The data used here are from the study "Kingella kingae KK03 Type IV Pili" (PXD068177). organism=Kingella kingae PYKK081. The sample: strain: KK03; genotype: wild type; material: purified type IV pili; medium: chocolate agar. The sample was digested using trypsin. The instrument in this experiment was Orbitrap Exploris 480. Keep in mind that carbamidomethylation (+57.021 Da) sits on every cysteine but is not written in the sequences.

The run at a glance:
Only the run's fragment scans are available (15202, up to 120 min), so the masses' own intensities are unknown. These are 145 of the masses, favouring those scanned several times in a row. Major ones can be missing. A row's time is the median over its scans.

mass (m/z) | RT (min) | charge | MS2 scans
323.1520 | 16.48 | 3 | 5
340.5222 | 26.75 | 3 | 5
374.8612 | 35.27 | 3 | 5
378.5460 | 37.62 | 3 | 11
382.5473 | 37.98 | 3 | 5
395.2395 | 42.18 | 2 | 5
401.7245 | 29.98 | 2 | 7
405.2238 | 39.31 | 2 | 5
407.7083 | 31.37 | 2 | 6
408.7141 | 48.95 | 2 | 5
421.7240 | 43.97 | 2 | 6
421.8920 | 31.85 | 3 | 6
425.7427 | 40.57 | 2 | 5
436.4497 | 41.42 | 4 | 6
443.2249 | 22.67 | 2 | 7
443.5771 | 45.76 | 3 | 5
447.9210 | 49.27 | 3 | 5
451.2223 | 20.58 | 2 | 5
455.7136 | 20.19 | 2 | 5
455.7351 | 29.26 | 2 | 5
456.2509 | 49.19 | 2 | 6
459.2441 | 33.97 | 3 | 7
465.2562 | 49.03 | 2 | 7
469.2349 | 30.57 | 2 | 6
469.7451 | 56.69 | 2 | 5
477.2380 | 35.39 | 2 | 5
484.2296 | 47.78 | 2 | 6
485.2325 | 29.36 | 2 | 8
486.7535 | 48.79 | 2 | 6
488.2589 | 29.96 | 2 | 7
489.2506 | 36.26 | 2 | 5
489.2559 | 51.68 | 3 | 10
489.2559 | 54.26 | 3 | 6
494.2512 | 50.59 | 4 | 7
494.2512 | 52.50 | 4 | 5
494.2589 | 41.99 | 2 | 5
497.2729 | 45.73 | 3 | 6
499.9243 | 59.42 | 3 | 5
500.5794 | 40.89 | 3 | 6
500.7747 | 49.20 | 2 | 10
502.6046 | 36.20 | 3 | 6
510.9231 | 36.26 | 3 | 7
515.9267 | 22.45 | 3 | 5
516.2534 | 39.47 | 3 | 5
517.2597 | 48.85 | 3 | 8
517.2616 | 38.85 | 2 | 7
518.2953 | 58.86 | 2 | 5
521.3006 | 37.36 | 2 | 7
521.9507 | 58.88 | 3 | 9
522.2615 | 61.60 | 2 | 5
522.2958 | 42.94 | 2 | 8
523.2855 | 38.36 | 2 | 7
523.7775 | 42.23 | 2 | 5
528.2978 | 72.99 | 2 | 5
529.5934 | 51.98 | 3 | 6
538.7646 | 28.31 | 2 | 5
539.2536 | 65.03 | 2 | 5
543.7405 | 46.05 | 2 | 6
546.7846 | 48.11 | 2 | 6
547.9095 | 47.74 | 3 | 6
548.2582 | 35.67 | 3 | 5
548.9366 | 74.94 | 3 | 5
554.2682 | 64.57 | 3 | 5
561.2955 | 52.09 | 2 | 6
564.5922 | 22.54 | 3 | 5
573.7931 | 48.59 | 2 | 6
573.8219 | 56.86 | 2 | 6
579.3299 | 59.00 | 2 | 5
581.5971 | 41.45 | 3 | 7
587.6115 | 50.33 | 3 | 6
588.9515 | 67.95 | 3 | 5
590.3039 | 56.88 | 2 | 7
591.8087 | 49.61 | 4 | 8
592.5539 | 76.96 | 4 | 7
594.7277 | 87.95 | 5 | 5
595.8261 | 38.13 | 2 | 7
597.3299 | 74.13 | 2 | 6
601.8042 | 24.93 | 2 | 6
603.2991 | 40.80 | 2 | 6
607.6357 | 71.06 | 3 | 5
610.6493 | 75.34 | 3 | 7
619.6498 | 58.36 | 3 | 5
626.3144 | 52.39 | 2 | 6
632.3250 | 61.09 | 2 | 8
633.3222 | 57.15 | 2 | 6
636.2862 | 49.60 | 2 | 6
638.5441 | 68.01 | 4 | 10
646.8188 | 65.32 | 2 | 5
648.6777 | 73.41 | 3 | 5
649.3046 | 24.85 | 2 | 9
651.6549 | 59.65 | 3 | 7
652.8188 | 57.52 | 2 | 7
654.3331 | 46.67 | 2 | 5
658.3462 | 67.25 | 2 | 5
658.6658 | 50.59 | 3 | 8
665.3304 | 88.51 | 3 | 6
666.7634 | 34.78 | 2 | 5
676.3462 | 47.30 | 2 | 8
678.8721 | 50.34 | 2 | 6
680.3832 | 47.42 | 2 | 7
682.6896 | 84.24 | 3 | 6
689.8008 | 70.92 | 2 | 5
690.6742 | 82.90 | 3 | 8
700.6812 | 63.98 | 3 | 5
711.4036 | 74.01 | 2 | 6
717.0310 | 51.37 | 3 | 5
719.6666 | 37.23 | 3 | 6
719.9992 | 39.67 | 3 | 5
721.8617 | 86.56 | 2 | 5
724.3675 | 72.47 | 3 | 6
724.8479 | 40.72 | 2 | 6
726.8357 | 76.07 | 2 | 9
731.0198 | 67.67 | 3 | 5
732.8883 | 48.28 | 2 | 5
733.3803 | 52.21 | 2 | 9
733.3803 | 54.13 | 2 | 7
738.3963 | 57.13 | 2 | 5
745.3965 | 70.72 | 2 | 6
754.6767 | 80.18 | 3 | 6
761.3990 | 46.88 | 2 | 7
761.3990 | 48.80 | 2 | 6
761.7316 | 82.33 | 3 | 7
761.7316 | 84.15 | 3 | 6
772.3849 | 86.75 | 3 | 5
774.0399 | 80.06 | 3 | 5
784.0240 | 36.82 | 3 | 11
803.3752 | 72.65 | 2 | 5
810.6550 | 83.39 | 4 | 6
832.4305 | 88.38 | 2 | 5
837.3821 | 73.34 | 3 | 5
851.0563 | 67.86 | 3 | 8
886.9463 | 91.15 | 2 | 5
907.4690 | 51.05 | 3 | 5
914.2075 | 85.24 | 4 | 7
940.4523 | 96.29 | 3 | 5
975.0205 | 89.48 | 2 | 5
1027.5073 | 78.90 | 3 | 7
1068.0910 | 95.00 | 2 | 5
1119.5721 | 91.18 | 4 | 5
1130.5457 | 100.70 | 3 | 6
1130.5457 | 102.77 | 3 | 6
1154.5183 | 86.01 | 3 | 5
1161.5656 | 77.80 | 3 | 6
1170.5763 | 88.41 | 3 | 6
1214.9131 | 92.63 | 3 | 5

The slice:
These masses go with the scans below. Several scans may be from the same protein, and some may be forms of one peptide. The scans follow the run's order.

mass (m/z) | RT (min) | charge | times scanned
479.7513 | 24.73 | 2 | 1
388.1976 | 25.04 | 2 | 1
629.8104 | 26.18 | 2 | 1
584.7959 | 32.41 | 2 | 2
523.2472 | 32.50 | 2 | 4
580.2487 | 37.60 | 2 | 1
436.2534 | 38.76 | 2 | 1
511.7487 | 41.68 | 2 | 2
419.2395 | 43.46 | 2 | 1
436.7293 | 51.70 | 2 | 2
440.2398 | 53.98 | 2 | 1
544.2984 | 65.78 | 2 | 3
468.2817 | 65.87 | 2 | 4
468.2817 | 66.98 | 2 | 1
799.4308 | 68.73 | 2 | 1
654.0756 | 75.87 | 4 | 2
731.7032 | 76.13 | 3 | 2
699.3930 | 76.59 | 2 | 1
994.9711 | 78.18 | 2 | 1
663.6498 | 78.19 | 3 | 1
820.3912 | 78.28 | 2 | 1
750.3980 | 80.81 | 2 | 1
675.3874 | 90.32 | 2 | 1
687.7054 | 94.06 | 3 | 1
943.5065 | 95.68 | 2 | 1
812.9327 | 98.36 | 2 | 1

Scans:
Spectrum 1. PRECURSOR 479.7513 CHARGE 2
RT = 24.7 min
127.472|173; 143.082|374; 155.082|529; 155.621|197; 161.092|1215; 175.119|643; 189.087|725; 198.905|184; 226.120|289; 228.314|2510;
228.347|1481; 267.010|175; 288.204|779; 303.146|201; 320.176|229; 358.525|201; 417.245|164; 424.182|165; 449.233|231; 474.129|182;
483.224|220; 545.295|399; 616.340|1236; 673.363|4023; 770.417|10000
Sequence: TSPGAQEIR
Reliability: very high, 99%
Other candidates: none close
Protein: Oxidative stress defense protein (NCTC10529_00312, A0AAX2J1D6)
Peak identities: y7 at 770.417 | y6 at 673.363 | y5 at 616.340 | a2 at 161.092 | y2 at 288.204 | b2 at 189.087 | y1 at 175.119 | int(PG) at 155.082 | int(PGA) at 226.120 | y3 at 417.245

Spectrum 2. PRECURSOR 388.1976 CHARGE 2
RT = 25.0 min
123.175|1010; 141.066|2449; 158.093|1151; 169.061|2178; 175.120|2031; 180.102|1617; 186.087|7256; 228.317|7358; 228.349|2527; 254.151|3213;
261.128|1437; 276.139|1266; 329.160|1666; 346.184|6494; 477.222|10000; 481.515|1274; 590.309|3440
Sequence: ANIMGNR
Reliability: very high, 98%
Other candidates: none close
Protein: Transferrin-binding protein 2 (tbpB_2, A0AAX2J797)
Peak identities: y4 at 477.222 | b2 at 186.087 | y3 at 346.184 | y5 at 590.309 | b2-NH3 at 169.061 | y1 at 175.120 | y3-NH3 at 329.160 | a2 at 158.093

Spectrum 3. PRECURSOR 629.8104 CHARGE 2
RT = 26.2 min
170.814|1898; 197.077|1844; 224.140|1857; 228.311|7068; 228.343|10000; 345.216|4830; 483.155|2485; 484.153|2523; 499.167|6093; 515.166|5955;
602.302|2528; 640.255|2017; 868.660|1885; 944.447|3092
Sequence: VSQNDINQANR
Reliability: low, 60%
Other candidates: none close
Protein: Uncharacterized protein conserved in bacteria (NCTC10529_01099, A0AAX2J4G6), if the peptide is right
Peak identities: y8 at 944.447 | y5 at 602.302

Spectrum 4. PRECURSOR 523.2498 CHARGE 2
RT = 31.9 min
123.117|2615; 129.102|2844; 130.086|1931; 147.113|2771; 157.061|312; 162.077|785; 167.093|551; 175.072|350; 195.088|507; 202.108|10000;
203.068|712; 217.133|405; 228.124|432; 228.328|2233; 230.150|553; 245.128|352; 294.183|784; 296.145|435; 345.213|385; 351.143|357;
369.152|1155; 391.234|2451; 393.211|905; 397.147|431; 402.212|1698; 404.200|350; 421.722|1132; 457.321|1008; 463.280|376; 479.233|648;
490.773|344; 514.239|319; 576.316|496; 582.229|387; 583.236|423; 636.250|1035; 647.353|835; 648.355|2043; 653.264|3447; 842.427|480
Sequence: no reliable match

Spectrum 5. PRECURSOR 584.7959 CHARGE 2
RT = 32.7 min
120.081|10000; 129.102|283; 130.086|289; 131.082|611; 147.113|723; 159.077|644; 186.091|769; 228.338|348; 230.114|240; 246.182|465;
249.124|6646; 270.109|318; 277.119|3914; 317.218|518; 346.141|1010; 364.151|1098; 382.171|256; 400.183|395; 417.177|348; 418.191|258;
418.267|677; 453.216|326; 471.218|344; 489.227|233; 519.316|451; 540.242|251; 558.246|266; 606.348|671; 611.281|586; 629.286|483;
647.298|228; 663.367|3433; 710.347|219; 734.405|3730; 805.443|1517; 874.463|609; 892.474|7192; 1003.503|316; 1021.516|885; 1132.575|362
Sequence: FESAAGSTTAVK
Reliability: very high, 99%
Other candidates: none close
Protein: Transferrin-binding protein 2 (tbpB_2, A0AAX2J797)
Peak identities: imm(F) at 120.081 | y10 at 892.474 | a2 at 249.124 | b2 at 277.119 | y8 at 734.405 | y7 at 663.367 | y9 at 805.443 | b3 at 364.151 | b3-H2O at 346.141 | y11 at 1021.516 | y1 at 147.113 | y4 at 418.267 | y6 at 606.348 | int(SA) at 159.077 | int(SA-CO) at 131.082 | y10-H2O at 874.463 | y3 at 317.218 | y2 at 246.182 | y5 at 519.316 | b4-H2O at 417.177 | y11-H2O at 1003.503 | y1-NH3 at 130.086 | y1-H2O at 129.102 | int(SAA) at 230.114

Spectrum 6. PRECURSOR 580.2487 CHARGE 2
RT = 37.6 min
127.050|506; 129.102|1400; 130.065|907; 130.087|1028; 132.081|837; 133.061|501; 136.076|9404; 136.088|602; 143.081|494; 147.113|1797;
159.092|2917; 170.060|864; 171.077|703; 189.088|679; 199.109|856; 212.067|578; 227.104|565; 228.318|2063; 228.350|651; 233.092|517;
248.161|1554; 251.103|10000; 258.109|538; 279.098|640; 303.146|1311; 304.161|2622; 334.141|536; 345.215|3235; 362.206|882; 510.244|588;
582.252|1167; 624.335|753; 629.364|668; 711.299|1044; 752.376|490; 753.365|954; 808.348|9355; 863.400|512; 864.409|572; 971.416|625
Sequence: STYPEYDER
Reliability: very high, 99%
Other candidates: none close
Protein: Oxidative stress defense protein (NCTC10529_00312, A0AAX2J1D6)
Peak identities: imm(Y) at 136.076 | y6 at 808.348 | y2 at 304.161 | y4 at 582.252 | y5 at 711.299 | b2-H2O at 171.077 | b2 at 189.088 | y7 at 971.416 | b3-H2O at 334.141

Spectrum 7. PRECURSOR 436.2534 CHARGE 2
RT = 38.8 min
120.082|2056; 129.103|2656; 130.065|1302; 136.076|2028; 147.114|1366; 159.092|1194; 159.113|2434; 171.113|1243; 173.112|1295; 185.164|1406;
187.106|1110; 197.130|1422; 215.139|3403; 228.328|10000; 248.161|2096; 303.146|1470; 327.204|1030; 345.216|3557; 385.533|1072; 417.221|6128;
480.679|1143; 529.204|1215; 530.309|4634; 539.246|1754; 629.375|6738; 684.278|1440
Sequence: EIVINGAR
Reliability: high, 85%
Other candidates: none close
Protein: TPR repeat-containing protein NMB0313 (NCTC10529_01326, A0AAX2J3Y3)
Peak identities: y6 at 629.375 | y4 at 417.221 | y5 at 530.309 | a2 at 215.139 | int(VIN) at 327.204

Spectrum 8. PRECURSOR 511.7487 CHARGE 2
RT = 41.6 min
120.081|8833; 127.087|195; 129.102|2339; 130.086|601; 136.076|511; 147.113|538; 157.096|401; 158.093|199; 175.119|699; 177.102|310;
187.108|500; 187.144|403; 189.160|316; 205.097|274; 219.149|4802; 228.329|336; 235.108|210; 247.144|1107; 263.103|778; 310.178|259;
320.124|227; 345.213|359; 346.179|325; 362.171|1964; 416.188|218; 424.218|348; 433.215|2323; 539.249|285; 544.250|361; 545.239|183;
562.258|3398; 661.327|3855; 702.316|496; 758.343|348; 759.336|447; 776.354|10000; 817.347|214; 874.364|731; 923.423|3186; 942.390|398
Sequence: VFDVESGNR
Reliability: very high, 99%
Other candidates: none close
Protein: Oxidative stress defense protein (NCTC10529_00312, A0AAX2J1D6)
Peak identities: y7 at 776.354 | imm(F) at 120.081 | a2 at 219.149 | y6 at 661.327 | y5 at 562.258 | y8 at 923.423 | y4 at 433.215 | b3 at 362.171 | b2 at 247.144 | int(FD) at 263.103 | y1 at 175.119 | y5-H2O at 544.250 | y7-H2O at 758.343 | y3 at 346.179 | y4-NH3 at 416.188 | int(FD-CO) at 235.108 | y1-NH3 at 158.093

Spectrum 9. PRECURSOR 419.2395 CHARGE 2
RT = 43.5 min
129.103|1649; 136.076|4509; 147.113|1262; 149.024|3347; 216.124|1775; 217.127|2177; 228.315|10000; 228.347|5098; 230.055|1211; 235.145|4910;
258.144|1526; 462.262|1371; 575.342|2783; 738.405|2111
Sequence: VYLSVEK
Reliability: very high, 99%
Other candidates: none close
Protein: TPR repeat-containing protein NMB0313 (NCTC10529_01326, A0AAX2J3Y3)
Peak identities: a2 at 235.145 | imm(Y) at 136.076 | y5 at 575.342 | y6 at 738.405 | y1-H2O at 129.103 | y2-H2O at 258.144 | y4 at 462.262 | y1 at 147.113

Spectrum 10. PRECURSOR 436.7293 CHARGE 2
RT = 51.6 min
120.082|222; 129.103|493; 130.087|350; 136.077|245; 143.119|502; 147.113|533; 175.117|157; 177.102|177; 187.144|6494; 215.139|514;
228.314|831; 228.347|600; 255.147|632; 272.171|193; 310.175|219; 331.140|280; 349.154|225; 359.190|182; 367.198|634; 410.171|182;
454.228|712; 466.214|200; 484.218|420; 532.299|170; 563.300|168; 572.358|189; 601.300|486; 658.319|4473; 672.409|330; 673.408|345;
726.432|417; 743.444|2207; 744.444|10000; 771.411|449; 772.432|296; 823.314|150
Sequence: TLGFSGYK
Reliability: very high, 99%
Other candidates: none close
Protein: Oxidative stress defense protein (NCTC10529_00312, A0AAX2J1D6)
Peak identities: a2 at 187.144 | y6 at 658.319 | y4 at 454.228 | y3 at 367.198 | y1 at 147.113 | b2 at 215.139 | y1-H2O at 129.103 | y5 at 601.300 | y7 at 771.411 | y1-NH3 at 130.087 | imm(Y) at 136.077 | int(GFSG) at 349.154 | imm(F) at 120.082 | y2 at 310.175

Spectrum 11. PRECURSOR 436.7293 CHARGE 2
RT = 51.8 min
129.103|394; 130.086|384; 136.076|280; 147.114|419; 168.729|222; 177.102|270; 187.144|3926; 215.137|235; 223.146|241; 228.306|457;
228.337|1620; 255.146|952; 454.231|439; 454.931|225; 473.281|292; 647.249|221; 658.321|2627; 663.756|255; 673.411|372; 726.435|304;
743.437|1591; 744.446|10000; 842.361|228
Same precursor as scan 10 and at about the same time. The peaks in common include scan 10's b2, y1, y4 and y6.
Sequence: TLGFSGYK
Reliability: high, 90%
Other candidates: none close
Protein: Oxidative stress defense protein (NCTC10529_00312, A0AAX2J1D6)
Peak identities: a2 at 187.144 | y6 at 658.321 | y4 at 454.231 | y1 at 147.114 | y1-H2O at 129.103 | y1-NH3 at 130.086 | imm(Y) at 136.076 | b2 at 215.137

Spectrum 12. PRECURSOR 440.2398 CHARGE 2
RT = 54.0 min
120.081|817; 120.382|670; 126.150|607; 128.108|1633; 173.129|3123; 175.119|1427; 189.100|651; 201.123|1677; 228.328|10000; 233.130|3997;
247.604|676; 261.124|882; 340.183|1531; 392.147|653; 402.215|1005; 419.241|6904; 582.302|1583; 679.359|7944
Sequence: VTPYPFR
Reliability: very high, 99%
Other candidates: none close
Protein: TPR repeat-containing protein NMB0313 (NCTC10529_01326, A0AAX2J3Y3)
Peak identities: y5 at 679.359 | y3 at 419.241 | int(PY-CO) at 233.130 | a2 at 173.129 | b2 at 201.123 | y4 at 582.302 | y5++ at 340.183 | y1 at 175.119 | y3-NH3 at 402.215 | int(PY) at 261.124 | imm(F) at 120.081

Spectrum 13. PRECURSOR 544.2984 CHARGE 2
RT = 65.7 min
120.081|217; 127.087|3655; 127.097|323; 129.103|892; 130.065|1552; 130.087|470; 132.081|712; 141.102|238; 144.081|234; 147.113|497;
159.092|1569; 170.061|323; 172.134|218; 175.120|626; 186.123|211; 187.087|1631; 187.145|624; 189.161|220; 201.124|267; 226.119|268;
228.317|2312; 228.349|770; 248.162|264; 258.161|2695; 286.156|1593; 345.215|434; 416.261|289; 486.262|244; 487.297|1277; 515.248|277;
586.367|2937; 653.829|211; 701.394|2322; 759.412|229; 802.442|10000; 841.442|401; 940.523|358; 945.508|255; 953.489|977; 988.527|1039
Sequence: VWTDVAQIR
Reliability: very high, 99%
Other candidates: none close
Protein: Oxidative stress defense protein (NCTC10529_00312, A0AAX2J1D6)
Peak identities: y7 at 802.442 | y5 at 586.367 | a2 at 258.161 | y6 at 701.394 | b2 at 286.156 | imm(W) at 159.092 | y4 at 487.297 | y8 at 988.527 | y1 at 175.120 | y3 at 416.261

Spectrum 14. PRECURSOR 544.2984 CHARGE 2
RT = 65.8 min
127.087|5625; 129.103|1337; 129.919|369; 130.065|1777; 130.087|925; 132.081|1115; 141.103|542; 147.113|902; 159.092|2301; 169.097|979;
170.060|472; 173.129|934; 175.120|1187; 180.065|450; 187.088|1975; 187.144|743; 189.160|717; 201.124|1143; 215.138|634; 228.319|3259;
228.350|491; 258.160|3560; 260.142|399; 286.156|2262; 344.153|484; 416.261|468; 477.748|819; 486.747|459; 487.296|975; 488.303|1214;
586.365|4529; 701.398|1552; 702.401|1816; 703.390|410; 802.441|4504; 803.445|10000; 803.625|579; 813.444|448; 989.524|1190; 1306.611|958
The same precursor as scan 13 and at about the same time. Shared peaks include that scan's b2, y1, y3, y4, y5, y6 and y7.
Sequence: VWTDVAQIR
Reliability: very high, 99%
Other candidates: none close
Protein: Oxidative stress defense protein (NCTC10529_00312, A0AAX2J1D6)
Peak identities: y5 at 586.365 | y7 at 802.441 | a2 at 258.160 | imm(W) at 159.092 | b2 at 286.156 | y6 at 701.398 | y1 at 175.120 | y4 at 487.296 | y3 at 416.261

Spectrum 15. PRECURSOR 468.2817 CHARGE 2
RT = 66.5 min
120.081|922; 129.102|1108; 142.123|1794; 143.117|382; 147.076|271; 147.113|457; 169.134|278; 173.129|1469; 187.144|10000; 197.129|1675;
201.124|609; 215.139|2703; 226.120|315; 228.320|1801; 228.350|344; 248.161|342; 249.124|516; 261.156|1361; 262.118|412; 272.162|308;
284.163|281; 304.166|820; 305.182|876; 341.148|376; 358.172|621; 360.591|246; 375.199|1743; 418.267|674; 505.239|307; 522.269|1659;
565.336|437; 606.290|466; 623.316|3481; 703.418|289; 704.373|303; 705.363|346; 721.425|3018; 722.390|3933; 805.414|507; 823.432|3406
Sequence: TIGVFIGTK
Reliability: very high, 99%
Other candidates: none close
Protein: Transferrin-binding protein 2 (tbpB_2, A0AAX2J797)
Peak identities: a2 at 187.144 | y7 at 721.425 | b2 at 215.139 | b2-H2O at 197.129 | y1-H2O at 129.102 | imm(F) at 120.081 | y3 at 305.182 | int(GVF) at 304.166 | y4 at 418.267 | y4-NH3++ at 201.124 | y1 at 147.113 | y5 at 565.336 | y2 at 248.161 | b3 at 272.162 | y7-H2O at 703.418
Likely co-fragmented peptide: ITVTFNNK (2+), giving y2 at 261.156 | y3 at 375.199 | y4 at 522.269 | y5 at 623.316 | y7 at 823.432

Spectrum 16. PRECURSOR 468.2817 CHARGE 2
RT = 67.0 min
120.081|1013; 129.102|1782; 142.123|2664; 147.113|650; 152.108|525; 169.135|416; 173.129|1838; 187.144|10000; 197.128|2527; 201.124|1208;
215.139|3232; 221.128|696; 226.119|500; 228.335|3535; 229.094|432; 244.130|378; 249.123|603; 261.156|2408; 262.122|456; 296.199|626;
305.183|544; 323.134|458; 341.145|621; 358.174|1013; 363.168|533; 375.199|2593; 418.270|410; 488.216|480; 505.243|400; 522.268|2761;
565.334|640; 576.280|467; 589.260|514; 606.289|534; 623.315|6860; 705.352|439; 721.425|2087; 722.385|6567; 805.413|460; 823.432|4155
The same precursor as scan 15. The peaks in common include scan 15's b2, y1, y3, y4, y5 and y7.
Sequence: TIGVFIGTK
Reliability: very high, 99%
Other candidates: none close
Protein: Transferrin-binding protein 2 (tbpB_2, A0AAX2J797)
Peak identities: a2 at 187.144 | b2 at 215.139 | b2-H2O at 197.128 | y7 at 721.425 | y1-H2O at 129.102 | y4-NH3++ at 201.124 | imm(F) at 120.081 | y1 at 147.113 | y5 at 565.334 | y3 at 305.183 | y4 at 418.270
Likely co-fragmented peptide: ITVTFNNK (2+), giving y2 at 261.156 | y3 at 375.199 | y4 at 522.268 | y5 at 623.315 | y6 at 722.385 | y7 at 823.432

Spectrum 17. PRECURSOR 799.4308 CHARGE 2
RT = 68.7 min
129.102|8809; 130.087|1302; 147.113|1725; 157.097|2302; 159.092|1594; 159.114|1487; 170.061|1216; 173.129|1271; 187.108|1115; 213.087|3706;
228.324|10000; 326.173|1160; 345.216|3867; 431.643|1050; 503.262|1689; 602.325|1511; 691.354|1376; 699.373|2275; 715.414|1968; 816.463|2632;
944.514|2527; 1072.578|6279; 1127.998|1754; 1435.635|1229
Sequence: ISPDIQQTLVAEQR
Reliability: very high, 99%
Other candidates: none close
Protein: Uncharacterized protein conserved in bacteria (NCTC10529_01099, A0AAX2J4G6)
Peak identities: y9 at 1072.578 | y7 at 816.463 | y8 at 944.514 | y12++ at 699.373 | y6 at 715.414 | y4 at 503.262 | y5 at 602.325 | a2 at 173.129 | int(PDI) at 326.173

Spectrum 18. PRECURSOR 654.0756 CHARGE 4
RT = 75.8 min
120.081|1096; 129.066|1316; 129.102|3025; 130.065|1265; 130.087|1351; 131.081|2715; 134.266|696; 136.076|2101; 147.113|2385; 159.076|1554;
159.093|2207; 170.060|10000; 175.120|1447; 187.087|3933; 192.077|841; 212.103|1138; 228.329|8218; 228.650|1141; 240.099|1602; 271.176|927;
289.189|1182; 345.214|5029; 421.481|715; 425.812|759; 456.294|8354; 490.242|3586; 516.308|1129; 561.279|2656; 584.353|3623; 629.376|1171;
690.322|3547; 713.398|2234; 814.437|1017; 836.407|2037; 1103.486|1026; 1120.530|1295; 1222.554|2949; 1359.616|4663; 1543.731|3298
Sequence: RFADAEQQFEHLAQQTEQPALR
Reliability: very high, 99%
Other candidates: none close
Protein: TPR repeat-containing protein NMB0313 (NCTC10529_01326, A0AAX2J3Y3)
Peak identities: y4 at 456.294 | b11 at 1359.616 | y5 at 584.353 | b4 at 490.242 | b6 at 690.322 | b13 at 1543.731 | b10 at 1222.554 | b5 at 561.279 | y6 at 713.398 | b14++ at 836.407 | y1 at 175.120 | y4++ at 228.650 | imm(F) at 120.081 | y7 at 814.437 | y2-NH3 at 271.176

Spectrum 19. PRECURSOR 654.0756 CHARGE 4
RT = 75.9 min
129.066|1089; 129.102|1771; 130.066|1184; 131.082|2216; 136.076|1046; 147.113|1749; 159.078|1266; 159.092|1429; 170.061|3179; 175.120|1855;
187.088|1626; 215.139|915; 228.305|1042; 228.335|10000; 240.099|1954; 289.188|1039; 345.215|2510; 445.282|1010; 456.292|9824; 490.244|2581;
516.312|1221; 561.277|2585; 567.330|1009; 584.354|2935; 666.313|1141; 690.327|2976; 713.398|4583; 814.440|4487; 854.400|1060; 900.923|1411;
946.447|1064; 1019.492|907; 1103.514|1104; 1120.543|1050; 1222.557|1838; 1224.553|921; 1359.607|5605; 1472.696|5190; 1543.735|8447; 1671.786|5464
The same precursor as scan 18 and at about the same time. The peaks in common include scan 18's b10, b11, b13, y1, y4, y5, y6 and y7.
Sequence: RFADAEQQFEHLAQQTEQPALR
Reliability: very high, 99%
Other candidates: none close
Protein: TPR repeat-containing protein NMB0313 (NCTC10529_01326, A0AAX2J3Y3)
Peak identities: y4 at 456.292 | b13 at 1543.735 | b11 at 1359.607 | b14 at 1671.786 | b12 at 1472.696 | y6 at 713.398 | y7 at 814.440 | b6 at 690.327 | y5 at 584.354 | b5 at 561.277 | b4 at 490.244 | y1 at 175.120 | b10 at 1222.557 | b8 at 946.447 | y5-NH3 at 567.330

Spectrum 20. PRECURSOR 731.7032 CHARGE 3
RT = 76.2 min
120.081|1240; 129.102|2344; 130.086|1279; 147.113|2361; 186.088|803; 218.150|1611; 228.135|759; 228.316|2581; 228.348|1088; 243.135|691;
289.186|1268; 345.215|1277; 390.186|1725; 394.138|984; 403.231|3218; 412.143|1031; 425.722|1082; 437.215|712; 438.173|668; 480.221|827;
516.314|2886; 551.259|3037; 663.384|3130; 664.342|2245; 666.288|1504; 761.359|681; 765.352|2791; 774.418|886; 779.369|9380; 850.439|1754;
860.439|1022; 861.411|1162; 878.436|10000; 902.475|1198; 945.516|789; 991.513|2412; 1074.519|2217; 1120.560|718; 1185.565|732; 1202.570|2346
Sequence: not identified

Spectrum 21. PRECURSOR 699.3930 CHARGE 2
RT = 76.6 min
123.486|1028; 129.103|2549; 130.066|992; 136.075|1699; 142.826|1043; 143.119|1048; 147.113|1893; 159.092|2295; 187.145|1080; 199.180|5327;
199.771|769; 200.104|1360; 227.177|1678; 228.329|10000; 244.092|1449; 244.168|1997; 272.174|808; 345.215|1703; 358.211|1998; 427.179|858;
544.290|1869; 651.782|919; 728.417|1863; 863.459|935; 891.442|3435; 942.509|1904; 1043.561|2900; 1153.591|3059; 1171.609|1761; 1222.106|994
Sequence: IIQTDVAIWNPK
Reliability: very high, 99%
Other candidates: none close
Protein: TPR repeat-containing protein NMB0313 (NCTC10529_01326, A0AAX2J3Y3)
Peak identities: a2 at 199.180 | y10-H2O at 1153.591 | y9 at 1043.561 | y1-H2O at 129.103 | imm(W) at 159.092 | y3 at 358.211 | y2 at 244.168 | y8 at 942.509 | y1 at 147.113 | y4 at 544.290 | y6 at 728.417 | y10 at 1171.609 | b2 at 227.177

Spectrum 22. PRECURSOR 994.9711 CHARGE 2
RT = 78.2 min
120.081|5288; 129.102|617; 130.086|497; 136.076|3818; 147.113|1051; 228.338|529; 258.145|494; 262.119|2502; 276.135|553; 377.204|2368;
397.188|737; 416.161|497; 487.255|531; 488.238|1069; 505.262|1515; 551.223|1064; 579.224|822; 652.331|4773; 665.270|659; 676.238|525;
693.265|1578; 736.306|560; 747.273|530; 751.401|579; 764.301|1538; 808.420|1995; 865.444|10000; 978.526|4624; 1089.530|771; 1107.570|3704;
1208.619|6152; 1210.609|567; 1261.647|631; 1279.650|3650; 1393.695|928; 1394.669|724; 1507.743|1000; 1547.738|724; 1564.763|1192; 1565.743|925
Sequence: GGFYGNNATEIGGVFQTEK
Reliability: very high, 99%
Other candidates: none close
Protein: Transferrin-binding protein 2 (tbpB_2, A0AAX2J797)
Peak identities: y8 at 865.444 | y11 at 1208.619 | imm(F) at 120.081 | y5 at 652.331 | y9 at 978.526 | imm(Y) at 136.076 | y10 at 1107.570 | y12 at 1279.650 | b3 at 262.119 | y3 at 377.204 | y7 at 808.420 | b7-NH3 at 693.265 | b8-NH3 at 764.301 | y4 at 505.262 | y15 at 1564.763 | y4-NH3 at 488.238 | y1 at 147.113 | y14 at 1507.743 | y13 at 1393.695 | b6-NH3 at 579.224 | y15-NH3 at 1547.738 | y12-H2O at 1261.647 | y1-H2O at 129.102 | y6 at 751.401 | int(FQ) at 276.135 | y4-H2O at 487.255 | y1-NH3 at 130.086 | y2-H2O at 258.145

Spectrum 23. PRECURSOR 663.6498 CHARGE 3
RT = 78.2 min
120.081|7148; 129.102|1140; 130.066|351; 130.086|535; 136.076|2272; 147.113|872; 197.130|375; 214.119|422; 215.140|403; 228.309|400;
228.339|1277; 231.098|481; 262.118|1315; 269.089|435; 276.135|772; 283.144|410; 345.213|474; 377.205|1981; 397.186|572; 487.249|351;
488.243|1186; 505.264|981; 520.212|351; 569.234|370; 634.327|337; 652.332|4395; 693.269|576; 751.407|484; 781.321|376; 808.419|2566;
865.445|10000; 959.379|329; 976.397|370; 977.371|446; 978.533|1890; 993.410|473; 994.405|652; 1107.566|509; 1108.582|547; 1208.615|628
The same neutral mass as scan 22, in a different charge state and at about the same time. The peaks in common include scan 22's y4, y5, y6, y7, y8, y9, y10 and y11.
Sequence: GGFYGNNATEIGGVFQTEK
Reliability: very high, 99%
Other candidates: none close
Protein: Transferrin-binding protein 2 (tbpB_2, A0AAX2J797)
Peak identities: y8 at 865.445 | imm(F) at 120.081 | y5 at 652.332 | y7 at 808.419 | imm(Y) at 136.076 | y3 at 377.205 | y9 at 978.533 | b3 at 262.118 | y4-NH3 at 488.243 | y1-H2O at 129.102 | y4 at 505.264 | y1 at 147.113 | int(FQ) at 276.135 | b10-NH3 at 994.405 | y11 at 1208.615 | b7-NH3 at 693.269 | y1-NH3 at 130.086 | y10 at 1107.566 | y6 at 751.407 | int(TE) at 231.098 | b10-H2O at 993.410 | int(GGV) at 214.119 | b8 at 781.321 | y2-NH3++ at 130.066 | y4-H2O at 487.249 | y5-H2O at 634.327

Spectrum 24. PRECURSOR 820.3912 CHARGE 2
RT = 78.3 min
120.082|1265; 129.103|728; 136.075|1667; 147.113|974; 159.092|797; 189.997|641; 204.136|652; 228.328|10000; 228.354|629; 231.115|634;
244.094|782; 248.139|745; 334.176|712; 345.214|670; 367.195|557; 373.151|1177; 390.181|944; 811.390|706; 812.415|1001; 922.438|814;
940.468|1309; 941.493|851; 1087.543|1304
Sequence: QFNYFGASASLSYGK
Reliability: very high, 99%
Other candidates: none close
Protein: TPR repeat-containing protein NMB0313 (NCTC10529_01326, A0AAX2J3Y3)
Peak identities: imm(Y) at 136.075 | y10 at 940.468 | y11 at 1087.543 | imm(F) at 120.082 | b3-NH3 at 373.151 | y8 at 812.415 | y1 at 147.113 | b3 at 390.181 | a2 at 248.139 | y1-H2O at 129.103 | precursor-H2O++ at 811.390 | y2 at 204.136 | y3 at 367.195

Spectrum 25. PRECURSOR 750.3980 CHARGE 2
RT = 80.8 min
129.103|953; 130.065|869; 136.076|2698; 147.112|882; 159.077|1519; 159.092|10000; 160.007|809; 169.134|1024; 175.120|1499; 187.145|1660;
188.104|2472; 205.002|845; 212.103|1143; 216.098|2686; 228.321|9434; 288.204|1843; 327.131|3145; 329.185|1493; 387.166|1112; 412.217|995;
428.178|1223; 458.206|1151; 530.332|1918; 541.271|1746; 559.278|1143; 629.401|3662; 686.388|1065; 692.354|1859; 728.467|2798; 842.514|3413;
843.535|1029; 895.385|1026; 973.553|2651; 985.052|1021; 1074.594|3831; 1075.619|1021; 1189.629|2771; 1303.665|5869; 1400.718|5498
Sequence: VPNDTMNVVLEIR
Reliability: very high, 99%
Other candidates: none close
Protein: Oxidative stress defense protein (NCTC10529_00312, A0AAX2J1D6)
Peak identities: y11 at 1303.665 | y12 at 1400.718 | y9 at 1074.594 | y5 at 629.401 | y7 at 842.514 | int(PND) at 327.131 | y6 at 728.467 | y10 at 1189.629 | y8 at 973.553 | y4 at 530.332 | y12-NH3++ at 692.354 | y2 at 288.204 | y1 at 175.120 | int(PNDT) at 428.178 | int(PN) at 212.103 | a2 at 169.134

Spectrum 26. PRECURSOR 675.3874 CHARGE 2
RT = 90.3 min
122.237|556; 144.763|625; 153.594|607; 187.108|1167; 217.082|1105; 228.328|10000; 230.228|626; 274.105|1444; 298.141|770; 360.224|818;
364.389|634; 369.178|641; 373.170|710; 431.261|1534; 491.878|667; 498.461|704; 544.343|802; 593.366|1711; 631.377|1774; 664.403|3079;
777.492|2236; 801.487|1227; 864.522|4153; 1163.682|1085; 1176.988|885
Sequence: EKDLIKYAELK
Reliability: low, 40%
Other candidates: none close
Protein: tRNA-cytidine(32) 2-sulfurtransferase (ttcA, A0AAX2J3U2), if the peptide is right
Peak identities: y7 at 864.522 | b3 at 373.170

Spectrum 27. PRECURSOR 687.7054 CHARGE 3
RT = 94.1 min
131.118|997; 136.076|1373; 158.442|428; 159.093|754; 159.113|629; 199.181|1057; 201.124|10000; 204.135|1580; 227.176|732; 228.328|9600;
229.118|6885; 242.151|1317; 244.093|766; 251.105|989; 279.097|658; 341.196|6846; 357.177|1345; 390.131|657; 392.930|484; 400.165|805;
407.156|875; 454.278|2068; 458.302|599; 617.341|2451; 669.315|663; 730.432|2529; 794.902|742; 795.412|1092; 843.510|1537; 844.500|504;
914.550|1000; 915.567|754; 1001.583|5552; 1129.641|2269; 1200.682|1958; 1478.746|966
Sequence: DLILQDYAQSALLYLHGK
Reliability: very high, 99%
Other candidates: none close
Protein: TPR repeat-containing protein NMB0313 (NCTC10529_01326, A0AAX2J3Y3)
Peak identities: a2 at 201.124 | b2 at 229.118 | y3 at 341.196 | y9 at 1001.583 | y6 at 730.432 | y5 at 617.341 | y10 at 1129.641 | y4 at 454.278 | y11 at 1200.682 | y2 at 204.135 | y7 at 843.510 | imm(Y) at 136.076 | int(LQD) at 357.177 | int(LQ) at 242.151 | y14-NH3++ at 795.412 | int(LI-CO) at 199.181 | y8 at 914.550 | int(DY-CO) at 251.105 | y13 at 1478.746 | int(QDY) at 407.156 | int(QD) at 244.093 | y14-H2O++ at 794.902 | int(LI) at 227.176 | int(DY) at 279.097

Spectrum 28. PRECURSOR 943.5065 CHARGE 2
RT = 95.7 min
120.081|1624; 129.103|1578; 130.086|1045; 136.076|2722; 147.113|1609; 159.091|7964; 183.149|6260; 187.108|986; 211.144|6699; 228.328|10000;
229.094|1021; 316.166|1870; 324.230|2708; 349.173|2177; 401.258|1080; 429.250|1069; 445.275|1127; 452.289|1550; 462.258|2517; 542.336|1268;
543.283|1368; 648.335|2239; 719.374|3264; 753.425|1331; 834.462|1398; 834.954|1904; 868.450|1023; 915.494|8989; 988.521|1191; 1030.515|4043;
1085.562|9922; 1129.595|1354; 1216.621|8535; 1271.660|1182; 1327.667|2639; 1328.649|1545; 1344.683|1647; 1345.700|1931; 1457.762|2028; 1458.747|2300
Sequence: FAPLLQSADPVVWISDK
Reliability: very high, 99%
Other candidates: none close
Protein: Uncharacterized protein conserved in bacteria (NCTC10529_01099, A0AAX2J4G6)
Peak identities: y11 at 1216.621 | imm(W) at 159.091 | int(PLL) at 324.230 | y12-NH3 at 1327.667 | y4 at 462.258 | y5 at 648.335 | y3 at 349.173 | y13 at 1457.762 | b3 at 316.166 | y12 at 1344.683 | imm(F) at 120.081 | y1 at 147.113 | y1-H2O at 129.103 | int(PLLQ) at 452.289 | y15++ at 834.462 | y10 at 1129.595 | b5 at 542.336 | a4 at 401.258 | b4 at 429.250 | y1-NH3 at 130.086

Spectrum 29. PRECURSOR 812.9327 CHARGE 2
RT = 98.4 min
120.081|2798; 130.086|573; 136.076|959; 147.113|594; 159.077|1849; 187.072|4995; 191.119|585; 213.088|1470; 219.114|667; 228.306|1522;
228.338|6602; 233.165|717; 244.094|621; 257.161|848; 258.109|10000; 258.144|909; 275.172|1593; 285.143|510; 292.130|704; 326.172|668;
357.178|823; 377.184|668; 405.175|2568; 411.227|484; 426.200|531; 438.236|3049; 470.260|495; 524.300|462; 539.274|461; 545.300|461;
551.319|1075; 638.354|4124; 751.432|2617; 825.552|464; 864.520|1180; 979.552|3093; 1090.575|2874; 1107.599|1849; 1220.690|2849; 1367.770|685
Sequence: DAAFLQDLLSLYQK
Reliability: very high, 99%
Other candidates: none close
Protein: TPR repeat-containing protein NMB0313 (NCTC10529_01326, A0AAX2J3Y3)
Peak identities: b3 at 258.109 | b2 at 187.072 | y5 at 638.354 | y8 at 979.552 | y3 at 438.236 | y9-NH3 at 1090.575 | y10 at 1220.690 | imm(F) at 120.081 | y6 at 751.432 | b4 at 405.175 | a2 at 159.077 | y9 at 1107.599 | y2 at 275.172 | y7 at 864.520 | y4 at 551.319 | imm(Y) at 136.076 | y2-NH3 at 258.144 | y2-H2O at 257.161 | int(LQD) at 357.178 | int(YQ) at 292.130 | y11 at 1367.770 | a4 at 377.184 | int(AF) at 219.114 | int(QD) at 244.094 | y1 at 147.113 | int(AF-CO) at 191.119 | y1-NH3 at 130.086 | int(LQDL) at 470.260 | y9-H2O++ at 545.300

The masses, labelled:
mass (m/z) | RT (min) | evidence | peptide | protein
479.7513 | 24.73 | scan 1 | TSPGAQEIR | Oxidative stress defense protein (A0AAX2J1D6)
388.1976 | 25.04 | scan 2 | ANIMGNR | Transferrin-binding protein 2 (A0AAX2J797)
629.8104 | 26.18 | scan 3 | VSQNDINQANR (uncertain) | Uncharacterized protein conserved in bacteria (A0AAX2J4G6), if the peptide is right
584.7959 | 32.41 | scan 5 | FESAAGSTTAVK | Transferrin-binding protein 2 (A0AAX2J797)
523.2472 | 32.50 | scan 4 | unlabelled | -
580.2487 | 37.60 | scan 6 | STYPEYDER | Oxidative stress defense protein (A0AAX2J1D6)
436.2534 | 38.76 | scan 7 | EIVINGAR | TPR repeat-containing protein NMB0313 (A0AAX2J3Y3)
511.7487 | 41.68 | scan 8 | VFDVESGNR | Oxidative stress defense protein (A0AAX2J1D6)
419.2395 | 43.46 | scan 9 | VYLSVEK | TPR repeat-containing protein NMB0313 (A0AAX2J3Y3)
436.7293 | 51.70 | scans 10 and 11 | TLGFSGYK | Oxidative stress defense protein (A0AAX2J1D6)
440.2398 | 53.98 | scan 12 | VTPYPFR | TPR repeat-containing protein NMB0313 (A0AAX2J3Y3)
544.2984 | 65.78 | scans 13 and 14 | VWTDVAQIR | Oxidative stress defense protein (A0AAX2J1D6)
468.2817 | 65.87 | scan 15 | TIGVFIGTK | Transferrin-binding protein 2 (A0AAX2J797)
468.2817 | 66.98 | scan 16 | TIGVFIGTK | Transferrin-binding protein 2 (A0AAX2J797)
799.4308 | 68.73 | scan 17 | ISPDIQQTLVAEQR | Uncharacterized protein conserved in bacteria (A0AAX2J4G6)
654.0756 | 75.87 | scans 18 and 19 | RFADAEQQFEHLAQQTEQPALR | TPR repeat-containing protein NMB0313 (A0AAX2J3Y3)
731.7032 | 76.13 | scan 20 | unlabelled | -
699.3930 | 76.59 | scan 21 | IIQTDVAIWNPK | TPR repeat-containing protein NMB0313 (A0AAX2J3Y3)
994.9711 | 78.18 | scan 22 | GGFYGNNATEIGGVFQTEK | Transferrin-binding protein 2 (A0AAX2J797)
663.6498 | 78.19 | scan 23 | GGFYGNNATEIGGVFQTEK | Transferrin-binding protein 2 (A0AAX2J797)
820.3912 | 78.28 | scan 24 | QFNYFGASASLSYGK | TPR repeat-containing protein NMB0313 (A0AAX2J3Y3)
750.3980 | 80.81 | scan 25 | VPNDTMNVVLEIR | Oxidative stress defense protein (A0AAX2J1D6)
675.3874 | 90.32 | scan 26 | EKDLIKYAELK (only a guess) | ttcA, if the peptide is right
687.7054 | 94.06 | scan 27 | DLILQDYAQSALLYLHGK | TPR repeat-containing protein NMB0313 (A0AAX2J3Y3)
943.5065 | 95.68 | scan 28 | FAPLLQSADPVVWISDK | Uncharacterized protein conserved in bacteria (A0AAX2J4G6)
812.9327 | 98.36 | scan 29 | DAAFLQDLLSLYQK | TPR repeat-containing protein NMB0313 (A0AAX2J3Y3)

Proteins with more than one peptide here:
- Scans 1, 6, 8, 10, 11, 13, 14 and 25: 6 peptides of Oxidative stress defense protein (NCTC10529_00312, A0AAX2J1D6). These scans cover residues 38-50, 80-97, 102-110, 169-176 and 217-225 of its 235 residues.
- Scans 2, 5, 15, 16, 22 and 23: 4 peptides of Transferrin-binding protein 2 (tbpB_2, A0AAX2J797). These scans cover residues 248-294 of its 295 residues.
- Scans 7, 9, 12, 18, 19, 21, 24, 27 and 29: 8 peptides of TPR repeat-containing protein NMB0313 (NCTC10529_01326, A0AAX2J3Y3). These scans cover residues 86-99, 104-121, 155-176, 214-221, 396-410, 421-427, 432-443 and 475-481 of its 483 residues.
- Scans 17 and 28: 2 peptides of Uncharacterized protein conserved in bacteria (NCTC10529_01099, A0AAX2J4G6). These scans cover residues 122-138 and 291-304 of its 352 residues. Scan 3 may belong here too.